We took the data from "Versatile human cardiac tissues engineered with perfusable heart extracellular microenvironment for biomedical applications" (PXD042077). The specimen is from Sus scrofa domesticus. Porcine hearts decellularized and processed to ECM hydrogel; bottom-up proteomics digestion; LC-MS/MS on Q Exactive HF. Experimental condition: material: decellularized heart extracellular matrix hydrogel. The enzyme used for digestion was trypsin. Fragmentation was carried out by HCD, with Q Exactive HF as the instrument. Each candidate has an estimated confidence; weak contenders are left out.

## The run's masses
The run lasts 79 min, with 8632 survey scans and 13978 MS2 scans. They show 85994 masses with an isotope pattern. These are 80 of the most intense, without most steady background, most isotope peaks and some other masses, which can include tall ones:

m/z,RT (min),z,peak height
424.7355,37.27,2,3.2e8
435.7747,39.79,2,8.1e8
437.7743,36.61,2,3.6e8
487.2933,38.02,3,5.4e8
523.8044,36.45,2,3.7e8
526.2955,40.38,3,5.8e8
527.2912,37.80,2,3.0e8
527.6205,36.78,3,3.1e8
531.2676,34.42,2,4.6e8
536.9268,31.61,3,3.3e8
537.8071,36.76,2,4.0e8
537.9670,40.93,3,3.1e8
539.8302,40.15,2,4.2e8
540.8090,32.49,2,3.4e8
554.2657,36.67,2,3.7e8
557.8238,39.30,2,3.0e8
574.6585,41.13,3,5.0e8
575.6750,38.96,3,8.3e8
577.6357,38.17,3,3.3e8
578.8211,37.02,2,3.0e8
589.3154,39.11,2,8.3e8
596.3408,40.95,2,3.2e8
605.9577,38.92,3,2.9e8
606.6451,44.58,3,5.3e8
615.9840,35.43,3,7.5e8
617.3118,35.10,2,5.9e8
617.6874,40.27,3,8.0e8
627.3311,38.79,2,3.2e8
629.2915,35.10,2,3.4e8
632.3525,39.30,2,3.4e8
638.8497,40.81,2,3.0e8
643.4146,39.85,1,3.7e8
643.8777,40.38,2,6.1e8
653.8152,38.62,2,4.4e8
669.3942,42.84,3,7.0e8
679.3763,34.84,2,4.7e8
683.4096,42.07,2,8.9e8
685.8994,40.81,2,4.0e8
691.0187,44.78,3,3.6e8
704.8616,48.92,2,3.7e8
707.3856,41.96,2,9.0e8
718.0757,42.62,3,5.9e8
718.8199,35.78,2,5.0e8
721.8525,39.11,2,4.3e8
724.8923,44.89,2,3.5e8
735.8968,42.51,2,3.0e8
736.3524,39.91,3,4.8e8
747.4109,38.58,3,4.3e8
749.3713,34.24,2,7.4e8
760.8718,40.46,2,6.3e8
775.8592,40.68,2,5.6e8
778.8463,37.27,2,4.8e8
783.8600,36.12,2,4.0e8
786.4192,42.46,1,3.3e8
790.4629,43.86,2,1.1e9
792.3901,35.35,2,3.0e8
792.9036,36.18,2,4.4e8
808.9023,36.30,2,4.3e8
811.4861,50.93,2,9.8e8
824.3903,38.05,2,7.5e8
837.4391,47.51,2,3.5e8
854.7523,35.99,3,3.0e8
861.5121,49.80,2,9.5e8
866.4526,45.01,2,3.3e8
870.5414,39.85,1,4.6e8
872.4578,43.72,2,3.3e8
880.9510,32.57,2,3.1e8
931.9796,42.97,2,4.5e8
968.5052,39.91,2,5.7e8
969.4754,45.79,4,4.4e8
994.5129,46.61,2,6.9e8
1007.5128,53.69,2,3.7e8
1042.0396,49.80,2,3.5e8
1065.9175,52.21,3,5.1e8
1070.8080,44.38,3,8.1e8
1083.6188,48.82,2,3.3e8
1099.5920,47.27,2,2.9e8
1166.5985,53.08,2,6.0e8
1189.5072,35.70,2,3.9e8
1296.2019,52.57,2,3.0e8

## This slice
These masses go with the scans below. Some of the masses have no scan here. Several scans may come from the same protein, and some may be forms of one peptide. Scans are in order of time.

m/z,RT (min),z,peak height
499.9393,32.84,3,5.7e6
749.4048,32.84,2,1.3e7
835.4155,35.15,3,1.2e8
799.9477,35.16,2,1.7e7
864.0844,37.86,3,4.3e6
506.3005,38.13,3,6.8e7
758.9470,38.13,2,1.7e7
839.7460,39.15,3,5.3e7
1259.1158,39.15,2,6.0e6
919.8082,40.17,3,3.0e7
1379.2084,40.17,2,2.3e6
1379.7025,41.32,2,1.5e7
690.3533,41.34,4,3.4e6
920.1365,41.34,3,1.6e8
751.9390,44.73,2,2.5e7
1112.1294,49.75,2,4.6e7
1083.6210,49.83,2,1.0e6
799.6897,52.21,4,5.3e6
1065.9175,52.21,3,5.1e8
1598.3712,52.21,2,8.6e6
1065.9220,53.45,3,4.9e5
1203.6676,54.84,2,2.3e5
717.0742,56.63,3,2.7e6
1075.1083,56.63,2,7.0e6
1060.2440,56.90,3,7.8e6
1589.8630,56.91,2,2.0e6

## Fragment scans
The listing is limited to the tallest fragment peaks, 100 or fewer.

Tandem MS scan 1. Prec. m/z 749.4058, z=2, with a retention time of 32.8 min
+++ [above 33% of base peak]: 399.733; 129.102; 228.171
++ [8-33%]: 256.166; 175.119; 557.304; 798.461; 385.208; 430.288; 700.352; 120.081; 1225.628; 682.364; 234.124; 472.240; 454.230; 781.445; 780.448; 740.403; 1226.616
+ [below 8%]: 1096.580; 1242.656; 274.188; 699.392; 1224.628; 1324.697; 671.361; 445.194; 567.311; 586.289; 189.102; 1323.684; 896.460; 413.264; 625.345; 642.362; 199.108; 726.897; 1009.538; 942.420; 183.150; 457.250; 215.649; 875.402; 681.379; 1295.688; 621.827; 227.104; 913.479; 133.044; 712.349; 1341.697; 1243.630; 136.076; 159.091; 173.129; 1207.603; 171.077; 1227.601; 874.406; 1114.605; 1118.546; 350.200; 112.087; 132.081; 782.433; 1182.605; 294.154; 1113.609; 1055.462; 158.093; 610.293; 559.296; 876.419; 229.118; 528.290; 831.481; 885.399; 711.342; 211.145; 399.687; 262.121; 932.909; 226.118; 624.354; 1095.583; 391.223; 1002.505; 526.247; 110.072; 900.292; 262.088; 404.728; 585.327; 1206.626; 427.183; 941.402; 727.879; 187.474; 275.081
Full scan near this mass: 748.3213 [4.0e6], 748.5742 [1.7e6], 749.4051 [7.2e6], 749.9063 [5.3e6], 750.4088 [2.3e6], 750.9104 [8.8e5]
Call: [Carbamidomethyl]-VVESLDVGPDRVR
How sure: probable, 90%
Source protein: Collagen alpha-3(VI) chain (COL6A3, A0A8D0XST9)
Peaks accounted for:
112.087 R-NH3 immonium
129.102 a1
158.093 y1-NH3
175.119 y1
228.171 a2
229.118 internal VE
256.166 b2
274.188 y2
350.200 y6²⁺
385.208 b3
391.223 y7-NH3²⁺
399.733 y7²⁺
413.264 y3-NH3
430.288 y3
445.194 internal ESLD
454.230 b4-H2O
457.250 y8²⁺
472.240 b4
528.290 y4-NH3
557.304 y10²⁺
567.311 b5-H2O
585.327 b5
621.827 y11²⁺
624.354 y5-H2O
625.345 y5-NH3
642.362 y5
671.361 y12²⁺
681.379 y6-H2O
682.364 y6-NH3
699.392 y6
700.352 b6
740.403 prec-H2O²⁺
780.448 y7-H2O
781.445 y7-NH3
798.461 y7
896.460 y8-NH3
913.479 y8
1009.538 y9-NH3
1095.583 y10-H2O
1096.580 y10-NH3
1113.609 y10
1114.605 y10 isotope
1206.626 b11-H2O
1207.603 b11-NH3
1224.628 b11
1225.628 y11-NH3
1242.656 y11
1295.688 a12
1323.684 b12
1324.697 y12-NH3
1341.697 y12

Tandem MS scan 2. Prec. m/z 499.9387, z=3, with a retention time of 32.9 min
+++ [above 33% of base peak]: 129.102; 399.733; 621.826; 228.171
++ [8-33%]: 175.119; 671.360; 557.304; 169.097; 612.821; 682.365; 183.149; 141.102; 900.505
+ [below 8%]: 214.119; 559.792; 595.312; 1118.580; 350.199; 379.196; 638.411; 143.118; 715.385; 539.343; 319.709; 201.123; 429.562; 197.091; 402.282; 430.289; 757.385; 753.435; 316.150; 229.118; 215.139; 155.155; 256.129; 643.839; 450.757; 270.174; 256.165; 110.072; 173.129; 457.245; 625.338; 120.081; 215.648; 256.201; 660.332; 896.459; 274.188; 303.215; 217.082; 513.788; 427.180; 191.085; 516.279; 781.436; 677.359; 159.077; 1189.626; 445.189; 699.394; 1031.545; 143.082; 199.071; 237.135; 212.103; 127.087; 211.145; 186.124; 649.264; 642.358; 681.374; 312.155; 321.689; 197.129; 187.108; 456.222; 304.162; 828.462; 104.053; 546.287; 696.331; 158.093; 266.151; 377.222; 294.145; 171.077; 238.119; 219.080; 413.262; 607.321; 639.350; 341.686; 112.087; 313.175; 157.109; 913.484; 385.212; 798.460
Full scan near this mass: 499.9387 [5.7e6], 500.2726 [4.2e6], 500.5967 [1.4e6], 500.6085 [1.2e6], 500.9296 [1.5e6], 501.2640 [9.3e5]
The same neutral mass as scan 1, at another charge and at about the same time. Recurring here: scan 1's y6²⁺, y7, y7²⁺, y8, y8²⁺, y10²⁺, y11²⁺ and y12²⁺.
Call: [Carbamidomethyl]-VVESLDVGPDRVR
How sure: probable, 85%
Source protein: Collagen alpha-3(VI) chain (COL6A3, A0A8D0XST9)
Peaks accounted for:
112.087 R-NH3 immonium
129.102 a1
157.109 y1-H2O
158.093 y1-NH3
173.129 internal SL-CO
175.119 y1
199.071 internal ES-H2O
201.123 internal SL
215.648 y3²⁺
217.082 internal ES
228.171 a2
229.118 internal VE
256.165 b2
274.188 y2
313.175 y5-NH3²⁺
316.150 internal VES
321.689 y5²⁺
341.686 y6-NH3²⁺
350.199 y6²⁺
385.212 b3
399.733 y7²⁺
413.262 y3-NH3
430.289 y3
457.245 y8²⁺
513.788 y9²⁺
557.304 y10²⁺
612.821 b11²⁺
621.826 y11²⁺
625.338 y5-NH3
671.360 y12²⁺
681.374 y6-H2O
682.365 y6-NH3
699.394 y6
781.436 y7-NH3
798.460 y7
896.459 y8-NH3
913.484 y8

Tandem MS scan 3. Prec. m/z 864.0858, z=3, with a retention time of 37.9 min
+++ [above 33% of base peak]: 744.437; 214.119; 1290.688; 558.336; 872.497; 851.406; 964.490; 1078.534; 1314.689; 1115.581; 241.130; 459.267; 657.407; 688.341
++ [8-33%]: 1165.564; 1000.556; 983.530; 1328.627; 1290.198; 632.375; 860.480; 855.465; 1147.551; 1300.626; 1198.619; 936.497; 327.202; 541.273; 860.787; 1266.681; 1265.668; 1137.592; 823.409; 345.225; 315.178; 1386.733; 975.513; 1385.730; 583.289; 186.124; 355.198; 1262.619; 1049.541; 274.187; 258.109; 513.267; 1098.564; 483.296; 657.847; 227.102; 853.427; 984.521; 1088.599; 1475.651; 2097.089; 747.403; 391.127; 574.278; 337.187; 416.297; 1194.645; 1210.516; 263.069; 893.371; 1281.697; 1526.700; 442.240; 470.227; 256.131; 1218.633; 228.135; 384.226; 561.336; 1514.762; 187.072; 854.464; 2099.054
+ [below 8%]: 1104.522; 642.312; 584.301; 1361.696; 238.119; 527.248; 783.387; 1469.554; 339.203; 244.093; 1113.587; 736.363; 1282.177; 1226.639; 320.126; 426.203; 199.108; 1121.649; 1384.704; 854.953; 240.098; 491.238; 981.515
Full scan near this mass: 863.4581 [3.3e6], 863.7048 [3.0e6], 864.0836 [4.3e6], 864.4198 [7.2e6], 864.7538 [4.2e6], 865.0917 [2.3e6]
Call: [Carbamidomethyl]-TRPEFYLNSYM[Oxidation]DQQSVVNAVR
How sure: uncertain, 55%
Source protein: Collagen alpha-3(VI) chain (COL6A3, A0A8D0XST9), if the peptide is right
Peaks accounted for:
186.124 internal VN-CO
199.108 internal PE-CO
214.119 internal VN
227.102 internal PE
228.135 internal LN
244.093 internal DQ
263.069 internal M[Oxidation]D
274.187 y2
315.178 b2
345.225 y3
384.226 internal VVNA
391.127 internal M[Oxidation]DQ
426.203 b6²⁺
442.240 y4-NH3
459.267 y4
541.273 b4
558.336 y5
574.278 b9-H2O²⁺
583.289 b9²⁺
657.407 y6
688.341 b5
744.437 y7
823.409 a6
851.406 b6
855.465 y8-NH3
872.497 y8
936.497 a7
964.490 b7
983.530 y9-NH3
1000.556 y9
1078.534 b8
1098.564 y10-NH3
1115.581 y10
1147.551 b9-H2O
1165.564 b9
1198.619 y11-CH4SO
1262.619 y11
1300.626 a10
1328.627 b10
1475.651 b11
1526.700 b12-CH4SO

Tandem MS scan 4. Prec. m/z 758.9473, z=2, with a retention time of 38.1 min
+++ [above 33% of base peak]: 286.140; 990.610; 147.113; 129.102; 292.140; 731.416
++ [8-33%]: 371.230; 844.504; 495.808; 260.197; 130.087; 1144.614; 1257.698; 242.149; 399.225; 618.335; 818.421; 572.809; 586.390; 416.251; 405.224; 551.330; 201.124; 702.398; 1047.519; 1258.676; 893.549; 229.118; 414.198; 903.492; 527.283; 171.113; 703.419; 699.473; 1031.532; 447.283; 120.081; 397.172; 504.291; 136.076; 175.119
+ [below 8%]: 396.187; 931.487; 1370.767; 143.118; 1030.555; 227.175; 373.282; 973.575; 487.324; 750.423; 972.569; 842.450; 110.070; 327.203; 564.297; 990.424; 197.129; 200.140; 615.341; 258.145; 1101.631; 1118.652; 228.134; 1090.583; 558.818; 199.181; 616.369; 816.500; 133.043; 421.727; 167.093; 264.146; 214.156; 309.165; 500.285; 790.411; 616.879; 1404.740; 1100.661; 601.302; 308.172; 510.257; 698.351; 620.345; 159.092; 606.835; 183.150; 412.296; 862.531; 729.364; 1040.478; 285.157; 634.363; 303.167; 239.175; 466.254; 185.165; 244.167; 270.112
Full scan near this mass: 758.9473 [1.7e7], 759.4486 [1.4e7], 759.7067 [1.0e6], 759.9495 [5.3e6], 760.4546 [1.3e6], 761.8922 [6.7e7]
Call: IGDLQPH[Carbamidomethyl]IVNLLK
How sure: probable, 90%
Source protein: Collagen alpha-3(VI) chain (COL6A3, A0A8D0XST9)
Peaks accounted for:
110.070 H immonium
129.102 y1-H2O
130.087 y1-NH3
143.118 a2
147.113 y1
171.113 b2
199.181 internal LL-CO
200.140 internal NL-CO
201.124 internal DL-CO
214.156 internal LQ-CO
227.175 internal LL
228.134 internal NL
229.118 internal DL
242.149 internal LQ
258.145 a3
260.197 y2
264.146 internal PH[Carbamidomethyl]-CO
286.140 b3
292.140 internal PH[Carbamidomethyl]
308.172 internal H[Carbamidomethyl]I
327.203 internal IVN
371.230 a4
373.282 y3
399.225 b4
405.224 internal PH[Carbamidomethyl]I
414.198 internal GDLQ
447.283 y7²⁺
466.254 b8²⁺
487.324 y4
495.808 y8²⁺
504.291 internal PH[Carbamidomethyl]IV
510.257 b5-NH3
527.283 b5
551.330 y9-NH3²⁺
564.297 b10-NH3²⁺
572.809 b10²⁺
586.390 y5
618.335 internal PH[Carbamidomethyl]IVN
620.345 b11-H2O²⁺
699.473 y6
702.398 y12²⁺
731.416 internal PH[Carbamidomethyl]IVNL
750.423 prec-NH3²⁺
818.421 b7
893.549 y7
931.487 b8
973.575 y8-NH3
990.610 y8
1030.555 b9
1101.631 y9-NH3
1118.652 y9
1144.614 b10
1257.698 b11
1370.767 b12

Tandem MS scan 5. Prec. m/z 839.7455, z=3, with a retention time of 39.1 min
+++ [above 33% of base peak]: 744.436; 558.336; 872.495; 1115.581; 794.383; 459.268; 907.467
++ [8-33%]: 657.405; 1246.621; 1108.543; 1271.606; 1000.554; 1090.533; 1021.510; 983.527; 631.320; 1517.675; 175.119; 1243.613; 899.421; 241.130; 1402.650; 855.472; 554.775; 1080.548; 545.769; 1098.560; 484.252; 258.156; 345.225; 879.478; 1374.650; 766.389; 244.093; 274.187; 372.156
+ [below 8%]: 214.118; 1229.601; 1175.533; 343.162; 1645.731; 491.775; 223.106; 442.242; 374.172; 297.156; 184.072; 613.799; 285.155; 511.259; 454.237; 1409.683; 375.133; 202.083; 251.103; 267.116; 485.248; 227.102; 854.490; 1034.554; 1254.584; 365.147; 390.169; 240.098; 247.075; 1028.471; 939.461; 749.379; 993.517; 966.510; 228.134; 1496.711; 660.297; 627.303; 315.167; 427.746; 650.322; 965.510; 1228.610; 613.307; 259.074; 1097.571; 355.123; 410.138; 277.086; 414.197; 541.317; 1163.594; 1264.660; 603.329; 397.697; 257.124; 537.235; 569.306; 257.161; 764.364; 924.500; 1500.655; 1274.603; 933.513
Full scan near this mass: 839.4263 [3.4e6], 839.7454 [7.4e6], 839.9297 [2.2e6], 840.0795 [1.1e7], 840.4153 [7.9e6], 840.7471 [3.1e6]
Call: TRPEFYLNSYMDQQSVVNAVR
How sure: secure, 99%
Source protein: Collagen alpha-3(VI) chain (COL6A3, A0A8D0XST9)
Peaks accounted for:
175.119 y1
184.072 internal NS-H2O
202.083 internal NS
214.118 internal VN
223.106 internal SY-CO
227.102 internal PE
228.134 internal LN
241.130 b2-NH3
244.093 internal DQ
247.075 internal MD
251.103 internal SY
257.124 internal QQ
257.161 y2-NH3
258.156 b2
274.187 y2
285.155 internal VNA
297.156 internal LNS-H2O
315.167 internal LNS
345.225 y3
365.147 internal NSY
374.172 internal PEF
375.133 internal MDQ
397.697 b6²⁺
410.138 internal YMD
427.746 y8-H2O²⁺
442.242 y4-NH3
454.237 b7²⁺
459.268 y4
484.252 b4
491.775 y9-H2O²⁺
511.259 b8²⁺
537.235 internal PEFY
545.769 b9-H2O²⁺
554.775 b9²⁺
558.336 y5
603.329 a5
613.307 b5-H2O
627.303 b10-H2O²⁺
631.320 b5
650.322 internal PEFYL
657.405 y6
744.436 y7
764.364 internal PEFYLN
766.389 a6
794.383 b6
854.490 y8-H2O
855.472 y8-NH3
872.495 y8
879.478 a7
907.467 b7
983.527 y9-NH3
993.517 a8
1000.554 y9
1021.510 b8
1080.548 a9
1090.533 b9-H2O
1097.571 y10-H2O
1098.560 y10-NH3
1108.543 b9
1115.581 y10
1228.610 y11-H2O
1229.601 y11-NH3
1243.613 a10
1246.621 y11
1254.584 b10-NH3
1271.606 b10
1374.650 a11
1402.650 b11
1409.683 y12
1496.711 y13
1500.655 b12-NH3
1517.675 b12
1645.731 b13

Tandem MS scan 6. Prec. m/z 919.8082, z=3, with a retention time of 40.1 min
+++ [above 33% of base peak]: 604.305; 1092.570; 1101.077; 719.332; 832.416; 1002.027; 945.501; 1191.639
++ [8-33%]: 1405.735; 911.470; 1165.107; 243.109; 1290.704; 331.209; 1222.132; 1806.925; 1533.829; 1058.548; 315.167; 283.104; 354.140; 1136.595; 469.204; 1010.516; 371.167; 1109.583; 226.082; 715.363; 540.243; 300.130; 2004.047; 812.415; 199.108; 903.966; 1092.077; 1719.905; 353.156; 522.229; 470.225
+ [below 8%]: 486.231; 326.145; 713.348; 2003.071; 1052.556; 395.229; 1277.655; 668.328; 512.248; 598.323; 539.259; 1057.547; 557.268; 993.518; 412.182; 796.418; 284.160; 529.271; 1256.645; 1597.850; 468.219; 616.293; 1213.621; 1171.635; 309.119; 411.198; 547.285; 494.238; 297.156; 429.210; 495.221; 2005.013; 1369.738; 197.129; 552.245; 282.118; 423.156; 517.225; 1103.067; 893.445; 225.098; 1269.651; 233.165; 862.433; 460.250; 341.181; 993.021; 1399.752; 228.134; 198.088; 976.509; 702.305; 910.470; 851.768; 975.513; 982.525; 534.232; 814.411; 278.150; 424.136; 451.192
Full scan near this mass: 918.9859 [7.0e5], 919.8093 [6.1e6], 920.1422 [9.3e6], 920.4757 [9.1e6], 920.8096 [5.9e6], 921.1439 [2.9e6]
Call: SVQNGAPTPVSGEKDVVFLIDGSEGVR
How sure: secure, 99%
Source protein: Collagen alpha-3(VI) chain (COL6A3, A0A8D0XST9)
Peaks accounted for:
197.129 internal PV
199.108 internal PT
228.134 internal VQ
243.109 internal QN
284.160 internal PVS
297.156 b3-H2O
300.130 internal QNG
315.167 b3
331.209 y3
341.181 internal PVSG
371.167 internal QNGA
395.229 internal PTPV
411.198 b4-H2O
412.182 b4-NH3
429.210 b4
460.250 y4
468.219 b5-H2O
469.204 b5-NH3
470.225 internal PVSGE
486.231 b5
529.271 y5-H2O
539.259 b6-H2O
540.243 b6-NH3
547.285 y5
557.268 b6
598.323 internal PVSGEK
604.305 y6
668.328 b14-NH3²⁺
702.305 y7-NH3
719.332 y7
814.411 y8-H2O
832.416 y8
903.966 y17²⁺
945.501 y9
993.021 y19-H2O²⁺
993.518 y19-NH3²⁺
1002.027 y19²⁺
1052.556 y20²⁺
1092.077 y21-H2O²⁺
1092.570 y10
1101.077 y21²⁺
1136.595 y22²⁺
1165.107 y23²⁺
1191.639 y11
1213.621 y24-NH3²⁺
1222.132 y24²⁺
1277.655 y25-NH3²⁺
1290.704 y12
1405.735 y13
1533.829 y14
1719.905 y16
1806.925 y17

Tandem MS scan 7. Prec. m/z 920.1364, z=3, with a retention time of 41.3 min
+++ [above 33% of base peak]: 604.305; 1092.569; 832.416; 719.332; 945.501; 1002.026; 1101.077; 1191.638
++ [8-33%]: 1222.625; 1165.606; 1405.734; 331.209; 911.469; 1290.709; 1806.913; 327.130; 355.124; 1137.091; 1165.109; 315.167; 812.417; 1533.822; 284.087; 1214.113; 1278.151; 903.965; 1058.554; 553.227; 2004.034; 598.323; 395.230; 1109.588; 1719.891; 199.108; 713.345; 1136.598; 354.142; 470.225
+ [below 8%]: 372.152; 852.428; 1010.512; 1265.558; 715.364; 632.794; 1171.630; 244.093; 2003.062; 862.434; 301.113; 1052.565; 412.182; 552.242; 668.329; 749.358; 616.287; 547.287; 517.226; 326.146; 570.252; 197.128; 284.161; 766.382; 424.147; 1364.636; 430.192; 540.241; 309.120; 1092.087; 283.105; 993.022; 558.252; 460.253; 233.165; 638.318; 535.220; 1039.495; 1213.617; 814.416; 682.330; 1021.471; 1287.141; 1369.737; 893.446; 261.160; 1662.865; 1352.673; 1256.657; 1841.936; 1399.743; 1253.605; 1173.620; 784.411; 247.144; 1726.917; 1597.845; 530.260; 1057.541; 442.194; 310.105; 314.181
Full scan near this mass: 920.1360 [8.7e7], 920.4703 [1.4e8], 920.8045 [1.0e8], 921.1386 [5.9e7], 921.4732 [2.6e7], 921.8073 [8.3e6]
Relative to scan 6, the neutral mass is about 0.98 Da heavier. Recurring here: that scan's y14, y16, y17, y17²⁺, y19²⁺, y21²⁺, y22²⁺ and y23²⁺. Moved by the same mass, divided by the ion's charge: scan 6's b4 to 430.192, b6 to 558.252, y24²⁺ to 1222.625.
Call: SVQN[Deamidated]GAPTPVSGEKDVVFLIDGSEGVR
How sure: secure, 99%
Source protein: Collagen alpha-3(VI) chain (COL6A3, A0A8D0XST9)
Peaks accounted for:
197.128 internal PV
199.108 internal PT
233.165 internal FL-CO
244.093 internal QN[Deamidated]
247.144 internal VF
261.160 internal FL
284.161 internal PVS
301.113 internal QN[Deamidated]G
314.181 y3-NH3
315.167 b3
331.209 y3
372.152 internal QN[Deamidated]GA
395.230 internal PTPV
412.182 b4-H2O
430.192 b4
460.253 y4
470.225 internal PVSGE
530.260 y5-NH3
540.241 b6-H2O
547.287 y5
558.252 b6
598.323 internal PVSGEK
604.305 y6
668.329 b14-H2O²⁺
719.332 y7
832.416 y8
903.965 y17²⁺
945.501 y9
993.022 y19-H2O²⁺
1002.026 y19²⁺
1092.569 y10
1101.077 y21²⁺
1136.598 y22²⁺
1137.091 y22²⁺ isotope
1165.109 y23²⁺
1165.606 y23²⁺ isotope
1173.620 y11-H2O
1191.638 y11
1213.617 y24-H2O²⁺
1214.113 y24-NH3²⁺
1222.625 y24²⁺
1290.709 y12
1405.734 y13
1533.822 y14
1662.865 y15
1719.891 y16
1806.913 y17
2003.062 y19

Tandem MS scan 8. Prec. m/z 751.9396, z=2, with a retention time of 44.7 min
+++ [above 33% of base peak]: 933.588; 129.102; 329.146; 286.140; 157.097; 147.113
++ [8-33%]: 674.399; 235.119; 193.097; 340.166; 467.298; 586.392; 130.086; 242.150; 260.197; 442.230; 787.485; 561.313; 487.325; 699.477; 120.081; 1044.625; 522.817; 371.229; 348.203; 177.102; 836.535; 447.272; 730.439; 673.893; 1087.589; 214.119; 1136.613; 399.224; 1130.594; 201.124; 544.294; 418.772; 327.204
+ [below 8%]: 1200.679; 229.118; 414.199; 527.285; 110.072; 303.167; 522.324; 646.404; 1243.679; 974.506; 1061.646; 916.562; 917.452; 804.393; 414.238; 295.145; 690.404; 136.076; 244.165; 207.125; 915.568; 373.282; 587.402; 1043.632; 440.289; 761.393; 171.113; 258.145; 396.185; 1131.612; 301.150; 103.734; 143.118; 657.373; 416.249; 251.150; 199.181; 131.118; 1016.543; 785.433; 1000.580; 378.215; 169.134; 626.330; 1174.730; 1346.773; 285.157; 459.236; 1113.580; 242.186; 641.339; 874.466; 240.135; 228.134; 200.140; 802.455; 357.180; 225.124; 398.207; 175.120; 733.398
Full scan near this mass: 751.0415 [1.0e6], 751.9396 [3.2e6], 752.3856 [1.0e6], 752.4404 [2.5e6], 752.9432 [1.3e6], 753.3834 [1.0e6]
Against scan 4, this peptide measures about 14.02 Da lighter. The peaks in common include that scan's y1, y2, y3, y4, y5 and y6. Shifted by that mass: that scan's b2 to 157.097 (b1 here), b7 to 804.393, b10 to 1130.594, b11 to 1243.679.
Call: [Carbamyl]-IGDLQPHIVNLLK
How sure: probable, 90%
Source protein: Collagen alpha-3(VI) chain (COL6A3, A0A8D0XST9)
Peaks accounted for:
110.072 H immonium
129.102 a1
130.086 y1-NH3
147.113 y1
157.097 b1
200.140 internal NL-CO
201.124 internal DL-CO
207.125 internal PH-CO
214.119 b2
228.134 internal NL
229.118 internal DL
235.119 internal PH
242.150 internal LQ
242.186 y2-H2O
251.150 internal HI
260.197 y2
286.140 internal GDL
301.150 a3
327.204 internal IVN
329.146 b3
348.203 internal PHI
373.282 y3
414.199 internal GDLQ
418.772 y7²⁺
440.289 internal IVNL
442.230 b4
447.272 internal PHIV
467.298 y8²⁺
487.325 y4
522.817 y9-NH3²⁺
561.313 internal PHIVN
586.392 y5
673.893 y12²⁺
674.399 internal PHIVNL
699.477 y6
804.393 b7
836.535 y7
916.562 y8-NH3
933.588 y8
1044.625 y9-NH3
1061.646 y9
1130.594 b10
1174.730 y10
1243.679 b11
1346.773 y12

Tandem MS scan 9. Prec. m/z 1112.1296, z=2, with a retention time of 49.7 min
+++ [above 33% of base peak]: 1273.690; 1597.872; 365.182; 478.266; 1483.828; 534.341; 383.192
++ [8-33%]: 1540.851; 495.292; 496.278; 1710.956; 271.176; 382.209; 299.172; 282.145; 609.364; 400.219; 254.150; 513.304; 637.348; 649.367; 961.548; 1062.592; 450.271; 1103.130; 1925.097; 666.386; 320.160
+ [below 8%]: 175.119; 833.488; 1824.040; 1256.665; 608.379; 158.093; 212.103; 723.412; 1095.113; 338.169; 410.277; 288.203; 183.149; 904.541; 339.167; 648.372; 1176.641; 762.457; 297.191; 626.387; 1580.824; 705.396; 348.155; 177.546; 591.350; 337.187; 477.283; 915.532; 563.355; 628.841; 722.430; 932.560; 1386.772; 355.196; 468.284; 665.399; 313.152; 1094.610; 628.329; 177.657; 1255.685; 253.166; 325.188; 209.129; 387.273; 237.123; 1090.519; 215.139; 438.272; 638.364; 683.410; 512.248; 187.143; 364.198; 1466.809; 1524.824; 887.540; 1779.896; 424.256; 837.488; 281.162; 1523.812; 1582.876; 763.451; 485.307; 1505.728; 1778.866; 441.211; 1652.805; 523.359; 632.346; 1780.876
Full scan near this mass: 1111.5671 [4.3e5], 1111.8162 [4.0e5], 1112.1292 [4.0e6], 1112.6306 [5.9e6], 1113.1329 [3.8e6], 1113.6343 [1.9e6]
Call: unassigned

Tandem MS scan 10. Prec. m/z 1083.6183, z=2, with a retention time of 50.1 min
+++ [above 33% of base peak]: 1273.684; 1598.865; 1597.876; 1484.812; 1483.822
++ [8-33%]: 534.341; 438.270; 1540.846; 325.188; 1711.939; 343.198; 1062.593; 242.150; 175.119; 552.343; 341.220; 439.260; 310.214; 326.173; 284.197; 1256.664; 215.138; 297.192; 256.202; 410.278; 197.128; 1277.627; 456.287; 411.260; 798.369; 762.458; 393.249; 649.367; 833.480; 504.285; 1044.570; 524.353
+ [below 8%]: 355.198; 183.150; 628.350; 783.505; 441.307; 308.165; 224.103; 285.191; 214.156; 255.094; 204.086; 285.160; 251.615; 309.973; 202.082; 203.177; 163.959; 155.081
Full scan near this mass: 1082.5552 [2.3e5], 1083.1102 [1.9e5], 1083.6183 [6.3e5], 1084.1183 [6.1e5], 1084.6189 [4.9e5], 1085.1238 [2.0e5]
Call: QLTLLGGPIPNTGAALDFVLR
How sure: secure, 99%
Source protein: Collagen alpha-3(VI) chain (COL6A3, A0A8D0XST9)
Peaks accounted for:
155.081 internal GP
175.119 y1
197.128 internal LT-H2O
214.156 a2
215.138 internal LT
242.150 b2
284.197 internal LLG
325.188 b3-H2O
326.173 b3-NH3
341.220 internal LLGG
343.198 b3
438.270 b4-H2O
439.260 b4-NH3
441.307 internal LTLL
456.287 b4
534.341 y4
552.343 b5-NH3
628.350 y12-H2O²⁺
649.367 y5
762.458 y6
833.480 y7
1044.570 y10-H2O
1062.593 y10
1256.664 y12-NH3
1273.684 y12
1483.822 y14
1540.846 y15
1597.876 y16

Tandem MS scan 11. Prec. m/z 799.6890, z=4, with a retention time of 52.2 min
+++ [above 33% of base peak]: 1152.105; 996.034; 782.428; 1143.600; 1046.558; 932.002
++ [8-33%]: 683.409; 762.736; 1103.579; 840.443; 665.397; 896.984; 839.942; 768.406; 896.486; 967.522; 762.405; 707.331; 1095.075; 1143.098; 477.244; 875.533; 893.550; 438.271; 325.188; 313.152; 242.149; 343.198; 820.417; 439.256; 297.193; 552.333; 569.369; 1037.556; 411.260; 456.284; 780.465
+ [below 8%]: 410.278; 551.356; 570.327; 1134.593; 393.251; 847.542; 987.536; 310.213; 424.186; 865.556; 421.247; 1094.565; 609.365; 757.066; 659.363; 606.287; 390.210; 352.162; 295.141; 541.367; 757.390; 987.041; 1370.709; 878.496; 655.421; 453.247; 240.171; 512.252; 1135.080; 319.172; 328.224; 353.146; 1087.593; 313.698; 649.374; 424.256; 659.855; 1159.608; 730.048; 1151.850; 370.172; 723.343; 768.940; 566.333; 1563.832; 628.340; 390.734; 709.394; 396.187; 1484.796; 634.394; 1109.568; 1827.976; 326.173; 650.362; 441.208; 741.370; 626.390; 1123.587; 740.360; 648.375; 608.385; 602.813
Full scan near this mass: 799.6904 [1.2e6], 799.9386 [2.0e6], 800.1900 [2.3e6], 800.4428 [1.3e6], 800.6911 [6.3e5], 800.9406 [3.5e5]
Against scan 10, the neutral mass is about 1029.50 Da heavier. Recurring here: scan 10's b2, b3 and b4. Shifted by that mass: scan 10's y4 to 1563.832 (y14 here).
Call: QLTLLGGPIPNTGAALDFVLRDILTESAGSR
How sure: secure, 99%
Source protein: Collagen alpha-3(VI) chain (COL6A3, A0A8D0XST9)
Peaks accounted for:
242.149 b2
295.141 internal PNT-H2O
310.213 internal LTL-H2O
313.152 internal PNT
319.172 y3
325.188 b3-H2O
326.173 b3-NH3
328.224 internal LTL
343.198 b3
370.172 internal PNTG
390.210 y4
438.271 b4-H2O
439.256 b4-NH3
441.208 internal PNTGA
456.284 b4
477.244 y5
551.356 b5-H2O
552.333 b5-NH3
569.369 b5
602.813 y11²⁺
606.287 y6
608.385 b6-H2O
609.365 b6-NH3
626.390 b6
650.362 y12-H2O²⁺
659.363 y12²⁺
665.397 b7-H2O
683.409 b7
707.331 y7
768.406 y22³⁺
780.465 b8
782.428 y14²⁺
820.417 y8
839.942 y15²⁺
840.443 y15²⁺ isotope
865.556 a9
875.533 b9-H2O
893.550 b9
896.486 y16²⁺
896.984 y16²⁺ isotope
932.002 y17²⁺
967.522 y18²⁺
987.041 y19-H2O²⁺
987.536 y19-H2O²⁺ isotope
996.034 y19²⁺
1037.556 y20-H2O²⁺
1046.558 y20²⁺
1094.565 y21-H2O²⁺
1095.075 y21-NH3²⁺
1103.579 y21²⁺
1143.098 y22-H2O²⁺
1143.600 y22-NH3²⁺
1152.105 y22²⁺
1563.832 y14

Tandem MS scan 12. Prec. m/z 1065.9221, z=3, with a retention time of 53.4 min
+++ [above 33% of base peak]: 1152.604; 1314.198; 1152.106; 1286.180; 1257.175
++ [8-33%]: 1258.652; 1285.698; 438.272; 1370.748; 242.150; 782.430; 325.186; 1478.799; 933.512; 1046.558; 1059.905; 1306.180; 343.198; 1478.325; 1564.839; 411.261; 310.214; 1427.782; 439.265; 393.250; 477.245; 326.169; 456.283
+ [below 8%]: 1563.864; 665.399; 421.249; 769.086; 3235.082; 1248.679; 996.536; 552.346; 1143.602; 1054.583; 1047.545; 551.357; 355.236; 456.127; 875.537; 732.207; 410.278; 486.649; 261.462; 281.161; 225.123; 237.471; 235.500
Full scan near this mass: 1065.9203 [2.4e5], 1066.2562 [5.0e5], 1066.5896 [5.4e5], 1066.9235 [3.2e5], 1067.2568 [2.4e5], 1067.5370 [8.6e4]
Same neutral mass as scan 11, in a different charge state. The peaks in common include scan 11's b2, b3, b4, y5, y14, y14²⁺, y20²⁺ and y22²⁺.
Call: QLTLLGGPIPNTGAALDFVLRDILTESAGSR
How sure: probable, 90%
Source protein: Collagen alpha-3(VI) chain (COL6A3, A0A8D0XST9)
Peaks accounted for:
225.123 b2-NH3
242.150 b2
325.186 b3-H2O
326.169 b3-NH3
343.198 b3
438.272 b4-H2O
456.283 b4
477.245 y5
551.357 b5-H2O
552.346 b5-NH3
665.399 b7-H2O
782.430 y14²⁺
875.537 b9-H2O
933.512 y9
1046.558 y20²⁺
1143.602 y22-NH3²⁺
1152.106 y22²⁺
1152.604 y22²⁺ isotope
1257.175 y24²⁺
1285.698 y25²⁺
1314.198 y26²⁺
1370.748 y27²⁺
1563.864 y14

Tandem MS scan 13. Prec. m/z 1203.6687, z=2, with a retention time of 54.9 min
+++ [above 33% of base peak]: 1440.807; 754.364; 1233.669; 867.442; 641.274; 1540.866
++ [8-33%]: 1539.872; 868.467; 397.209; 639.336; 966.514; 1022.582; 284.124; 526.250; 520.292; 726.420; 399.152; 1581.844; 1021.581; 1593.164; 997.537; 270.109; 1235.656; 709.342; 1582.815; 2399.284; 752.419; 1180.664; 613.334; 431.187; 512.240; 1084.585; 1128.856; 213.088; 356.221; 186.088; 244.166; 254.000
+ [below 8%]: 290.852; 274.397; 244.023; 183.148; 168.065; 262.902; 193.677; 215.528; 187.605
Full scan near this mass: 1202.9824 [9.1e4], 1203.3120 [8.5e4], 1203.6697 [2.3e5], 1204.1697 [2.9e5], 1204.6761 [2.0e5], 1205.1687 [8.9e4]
Call: DPGELELIVPSPAFILAAESLPK
How sure: probable, 90%
Source protein: Collagen alpha-3(VI) chain (COL6A3, A0A8D0XST9)
Peaks accounted for:
213.088 b2
244.166 y2
270.109 b3
284.124 internal PGE
356.221 internal LEL
397.209 internal PGEL
399.152 b4
512.240 b5
526.250 internal PGELE
613.334 internal PSPAFI
639.336 internal PGELEL
641.274 b6
754.364 b7
867.442 b8
966.514 b9
1440.807 y14
1539.872 y15
1540.866 y15 isotope

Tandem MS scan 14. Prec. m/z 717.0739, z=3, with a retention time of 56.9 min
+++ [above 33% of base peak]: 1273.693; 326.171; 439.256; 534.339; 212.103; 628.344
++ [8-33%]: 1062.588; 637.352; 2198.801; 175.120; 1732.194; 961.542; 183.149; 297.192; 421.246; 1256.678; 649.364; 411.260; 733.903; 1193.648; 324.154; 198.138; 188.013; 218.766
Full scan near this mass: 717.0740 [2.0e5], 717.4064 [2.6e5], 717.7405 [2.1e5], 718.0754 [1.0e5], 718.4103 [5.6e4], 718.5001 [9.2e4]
Compared with scan 10, this peptide measures about 17.02 Da lighter. The peaks in common include scan 10's y1, y4, y5, y10 and y12. Moved by the same mass: scan 10's b3 to 326.171, b4 to 439.256.
Call: [Gln->pyro-Glu]-QLTLLGGPIPNTGAALDFVLR
How sure: probable, 90%
Source protein: Collagen alpha-3(VI) chain (COL6A3, A0A8D0XST9)
Peaks accounted for:
175.120 y1
212.103 internal PN
326.171 b3
411.260 a4
421.246 b4-H2O
439.256 b4
534.339 y4
628.344 y12-H2O²⁺
637.352 y12²⁺
649.364 y5
733.903 y14-NH3²⁺
961.542 y9
1062.588 y10
1256.678 y12-NH3
1273.693 y12

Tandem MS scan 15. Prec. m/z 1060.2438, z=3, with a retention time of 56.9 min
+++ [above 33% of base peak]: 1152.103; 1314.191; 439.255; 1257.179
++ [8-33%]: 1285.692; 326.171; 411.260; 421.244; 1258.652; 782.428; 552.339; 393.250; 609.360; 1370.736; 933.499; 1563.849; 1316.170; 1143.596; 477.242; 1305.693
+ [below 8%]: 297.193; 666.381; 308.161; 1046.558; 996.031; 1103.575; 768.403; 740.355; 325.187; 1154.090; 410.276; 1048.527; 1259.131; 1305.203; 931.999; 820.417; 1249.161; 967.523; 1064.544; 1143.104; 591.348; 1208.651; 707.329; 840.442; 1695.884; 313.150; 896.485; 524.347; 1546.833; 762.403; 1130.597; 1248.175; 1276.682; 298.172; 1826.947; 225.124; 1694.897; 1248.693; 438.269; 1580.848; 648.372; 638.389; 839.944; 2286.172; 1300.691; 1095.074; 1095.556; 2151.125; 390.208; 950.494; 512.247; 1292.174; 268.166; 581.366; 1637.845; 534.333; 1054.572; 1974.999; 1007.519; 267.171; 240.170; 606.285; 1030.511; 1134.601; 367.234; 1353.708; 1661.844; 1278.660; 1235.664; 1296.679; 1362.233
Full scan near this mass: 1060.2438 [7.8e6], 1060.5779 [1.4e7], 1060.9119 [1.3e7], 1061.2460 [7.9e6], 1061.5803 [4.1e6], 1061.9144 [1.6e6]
Against scan 11, the neutral mass is about 17.02 Da lighter. Recurring here: scan 11's y15²⁺, y16²⁺, y17²⁺, y18²⁺, y19²⁺, y20²⁺, y21²⁺ and y22²⁺. Shifted by that mass: that scan's b3 to 326.171, b5 to 552.339, b6 to 609.360, b7 to 666.381.
Call: [Gln->pyro-Glu]-QLTLLGGPIPNTGAALDFVLRDILTESAGSR
How sure: secure, 99%
Source protein: Collagen alpha-3(VI) chain (COL6A3, A0A8D0XST9)
Peaks accounted for:
225.124 b2
268.166 internal GPI
298.172 a3
308.161 b3-H2O
313.150 internal PNT
325.187 internal IPN
326.171 b3
390.208 y4
411.260 a4
421.244 b4-H2O
439.255 b4
477.242 y5
512.247 internal PNTGAA
524.347 a5
534.333 b5-H2O
552.339 b5
581.366 a6
591.348 b6-H2O
606.285 y6
609.360 b6
638.389 a7
648.372 b7-H2O
666.381 b7
707.329 y7
782.428 y14²⁺
820.417 y8
839.944 y15²⁺
840.442 y15²⁺ isotope
896.485 y16²⁺
931.999 y17²⁺
933.499 y9
967.523 y18²⁺
996.031 y19²⁺
1030.511 y10-H2O
1046.558 y20²⁺
1048.527 y10
1054.572 prec-NH3³⁺
1103.575 y21²⁺
1143.104 y22-H2O²⁺
1143.596 y22-NH3²⁺
1152.103 y22²⁺
1208.651 y23²⁺
1248.175 y24-H2O²⁺
1257.179 y24²⁺
1276.682 y25-H2O²⁺
1285.692 y25²⁺
1300.691 y12-NH3
1314.191 y26²⁺
1362.233 y27-NH3²⁺
1370.736 y27²⁺
1546.833 y14-NH3
1563.849 y14
1661.844 y15-NH3
2286.172 y22-NH3

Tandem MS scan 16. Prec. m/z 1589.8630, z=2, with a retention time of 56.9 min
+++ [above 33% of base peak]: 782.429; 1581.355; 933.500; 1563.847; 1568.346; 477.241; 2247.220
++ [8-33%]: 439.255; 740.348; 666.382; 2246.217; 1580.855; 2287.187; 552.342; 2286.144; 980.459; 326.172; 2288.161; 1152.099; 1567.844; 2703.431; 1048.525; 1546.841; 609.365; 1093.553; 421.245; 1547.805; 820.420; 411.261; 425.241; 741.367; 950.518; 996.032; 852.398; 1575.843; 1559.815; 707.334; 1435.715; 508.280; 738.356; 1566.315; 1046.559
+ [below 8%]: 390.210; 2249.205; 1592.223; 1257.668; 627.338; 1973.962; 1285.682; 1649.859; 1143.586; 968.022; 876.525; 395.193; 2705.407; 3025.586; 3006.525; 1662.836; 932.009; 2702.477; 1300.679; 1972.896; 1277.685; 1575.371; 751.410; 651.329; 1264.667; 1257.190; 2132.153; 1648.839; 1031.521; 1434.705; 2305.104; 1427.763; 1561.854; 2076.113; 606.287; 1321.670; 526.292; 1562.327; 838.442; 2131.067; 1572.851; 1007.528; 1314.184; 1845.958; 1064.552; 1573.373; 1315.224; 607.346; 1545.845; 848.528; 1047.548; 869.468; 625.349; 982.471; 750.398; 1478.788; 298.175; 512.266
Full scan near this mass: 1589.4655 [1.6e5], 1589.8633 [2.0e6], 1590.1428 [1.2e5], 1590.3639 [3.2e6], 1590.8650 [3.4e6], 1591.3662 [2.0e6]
Same neutral mass as scan 15, at another charge and at about the same time. The peaks in common include that scan's y14, y17²⁺, y19²⁺, y20²⁺, y22²⁺, y24²⁺, y25²⁺ and y26²⁺.
Call: [Gln->pyro-Glu]-QLTLLGGPIPNTGAALDFVLRDILTESAGSR
How sure: secure, 99%
Source protein: Collagen alpha-3(VI) chain (COL6A3, A0A8D0XST9)
Peaks accounted for:
298.175 a3
326.172 b3
390.210 y4
411.261 a4
421.245 b4-H2O
439.255 b4
477.241 y5
552.342 b5
606.287 y6
609.365 b6
666.382 b7
707.334 y7
820.420 y8
848.528 a9
876.525 b9
932.009 y17²⁺
933.500 y9
996.032 y19²⁺
1046.559 y20²⁺
1048.525 y10
1143.586 y22-NH3²⁺
1152.099 y22²⁺
1257.190 y24²⁺
1285.682 y25²⁺
1300.679 y12-NH3
1314.184 y26²⁺
1545.845 y14-H2O
1546.841 y14-NH3
1563.847 y14
1580.855 prec-H2O²⁺
1581.355 prec-NH3²⁺
1845.958 y17-NH3
2246.217 b22
2247.220 b22 isotope
2286.144 y22-NH3
2702.477 b26

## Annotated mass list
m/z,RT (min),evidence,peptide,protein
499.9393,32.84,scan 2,[Carbamidomethyl]-VVESLDVGPDRVR,COL6A3
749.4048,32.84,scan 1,[Carbamidomethyl]-VVESLDVGPDRVR,COL6A3
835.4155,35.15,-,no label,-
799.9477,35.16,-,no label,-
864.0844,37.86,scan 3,[Carbamidomethyl]-TRPEFYLNSYM[Oxidation]DQQSVVNAVR (uncertain),"COL6A3, if the peptide is right"
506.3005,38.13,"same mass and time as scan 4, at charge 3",IGDLQPH[Carbamidomethyl]IVNLLK,COL6A3
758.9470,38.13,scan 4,IGDLQPH[Carbamidomethyl]IVNLLK,COL6A3
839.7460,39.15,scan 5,TRPEFYLNSYMDQQSVVNAVR,COL6A3
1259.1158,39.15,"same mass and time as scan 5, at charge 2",TRPEFYLNSYMDQQSVVNAVR,COL6A3
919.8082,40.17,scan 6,SVQNGAPTPVSGEKDVVFLIDGSEGVR,COL6A3
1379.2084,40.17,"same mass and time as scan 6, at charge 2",SVQNGAPTPVSGEKDVVFLIDGSEGVR,COL6A3
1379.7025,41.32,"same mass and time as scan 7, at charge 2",SVQN[Deamidated]GAPTPVSGEKDVVFLIDGSEGVR,COL6A3
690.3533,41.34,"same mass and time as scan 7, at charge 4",SVQN[Deamidated]GAPTPVSGEKDVVFLIDGSEGVR,COL6A3
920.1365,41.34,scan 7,SVQN[Deamidated]GAPTPVSGEKDVVFLIDGSEGVR,COL6A3
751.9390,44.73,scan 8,[Carbamyl]-IGDLQPHIVNLLK,COL6A3
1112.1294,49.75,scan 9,no label,-
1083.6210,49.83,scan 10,QLTLLGGPIPNTGAALDFVLR,COL6A3
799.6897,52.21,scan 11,QLTLLGGPIPNTGAALDFVLRDILTESAGSR,COL6A3
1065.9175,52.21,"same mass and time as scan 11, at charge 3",QLTLLGGPIPNTGAALDFVLRDILTESAGSR,COL6A3
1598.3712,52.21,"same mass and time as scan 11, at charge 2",QLTLLGGPIPNTGAALDFVLRDILTESAGSR,COL6A3
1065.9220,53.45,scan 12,QLTLLGGPIPNTGAALDFVLRDILTESAGSR,COL6A3
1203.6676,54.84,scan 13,DPGELELIVPSPAFILAAESLPK,COL6A3
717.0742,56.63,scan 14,[Gln->pyro-Glu]-QLTLLGGPIPNTGAALDFVLR,COL6A3
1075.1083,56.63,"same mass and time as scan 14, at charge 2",[Gln->pyro-Glu]-QLTLLGGPIPNTGAALDFVLR,COL6A3
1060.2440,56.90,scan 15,[Gln->pyro-Glu]-QLTLLGGPIPNTGAALDFVLRDILTESAGSR,COL6A3
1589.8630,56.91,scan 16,[Gln->pyro-Glu]-QLTLLGGPIPNTGAALDFVLRDILTESAGSR,COL6A3

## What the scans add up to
- Scans 1, 2, 4, 5, 6, 7, 8, 10, 11, 12, 13, 14, 15 and 16: 7 peptides of Collagen alpha-3(VI) chain (COL6A3, A0A8D0XST9). These scans cover residues 978-1040, 1053-1065 and 1075-1126 of its 3191 residues. Scan 3 may belong here too.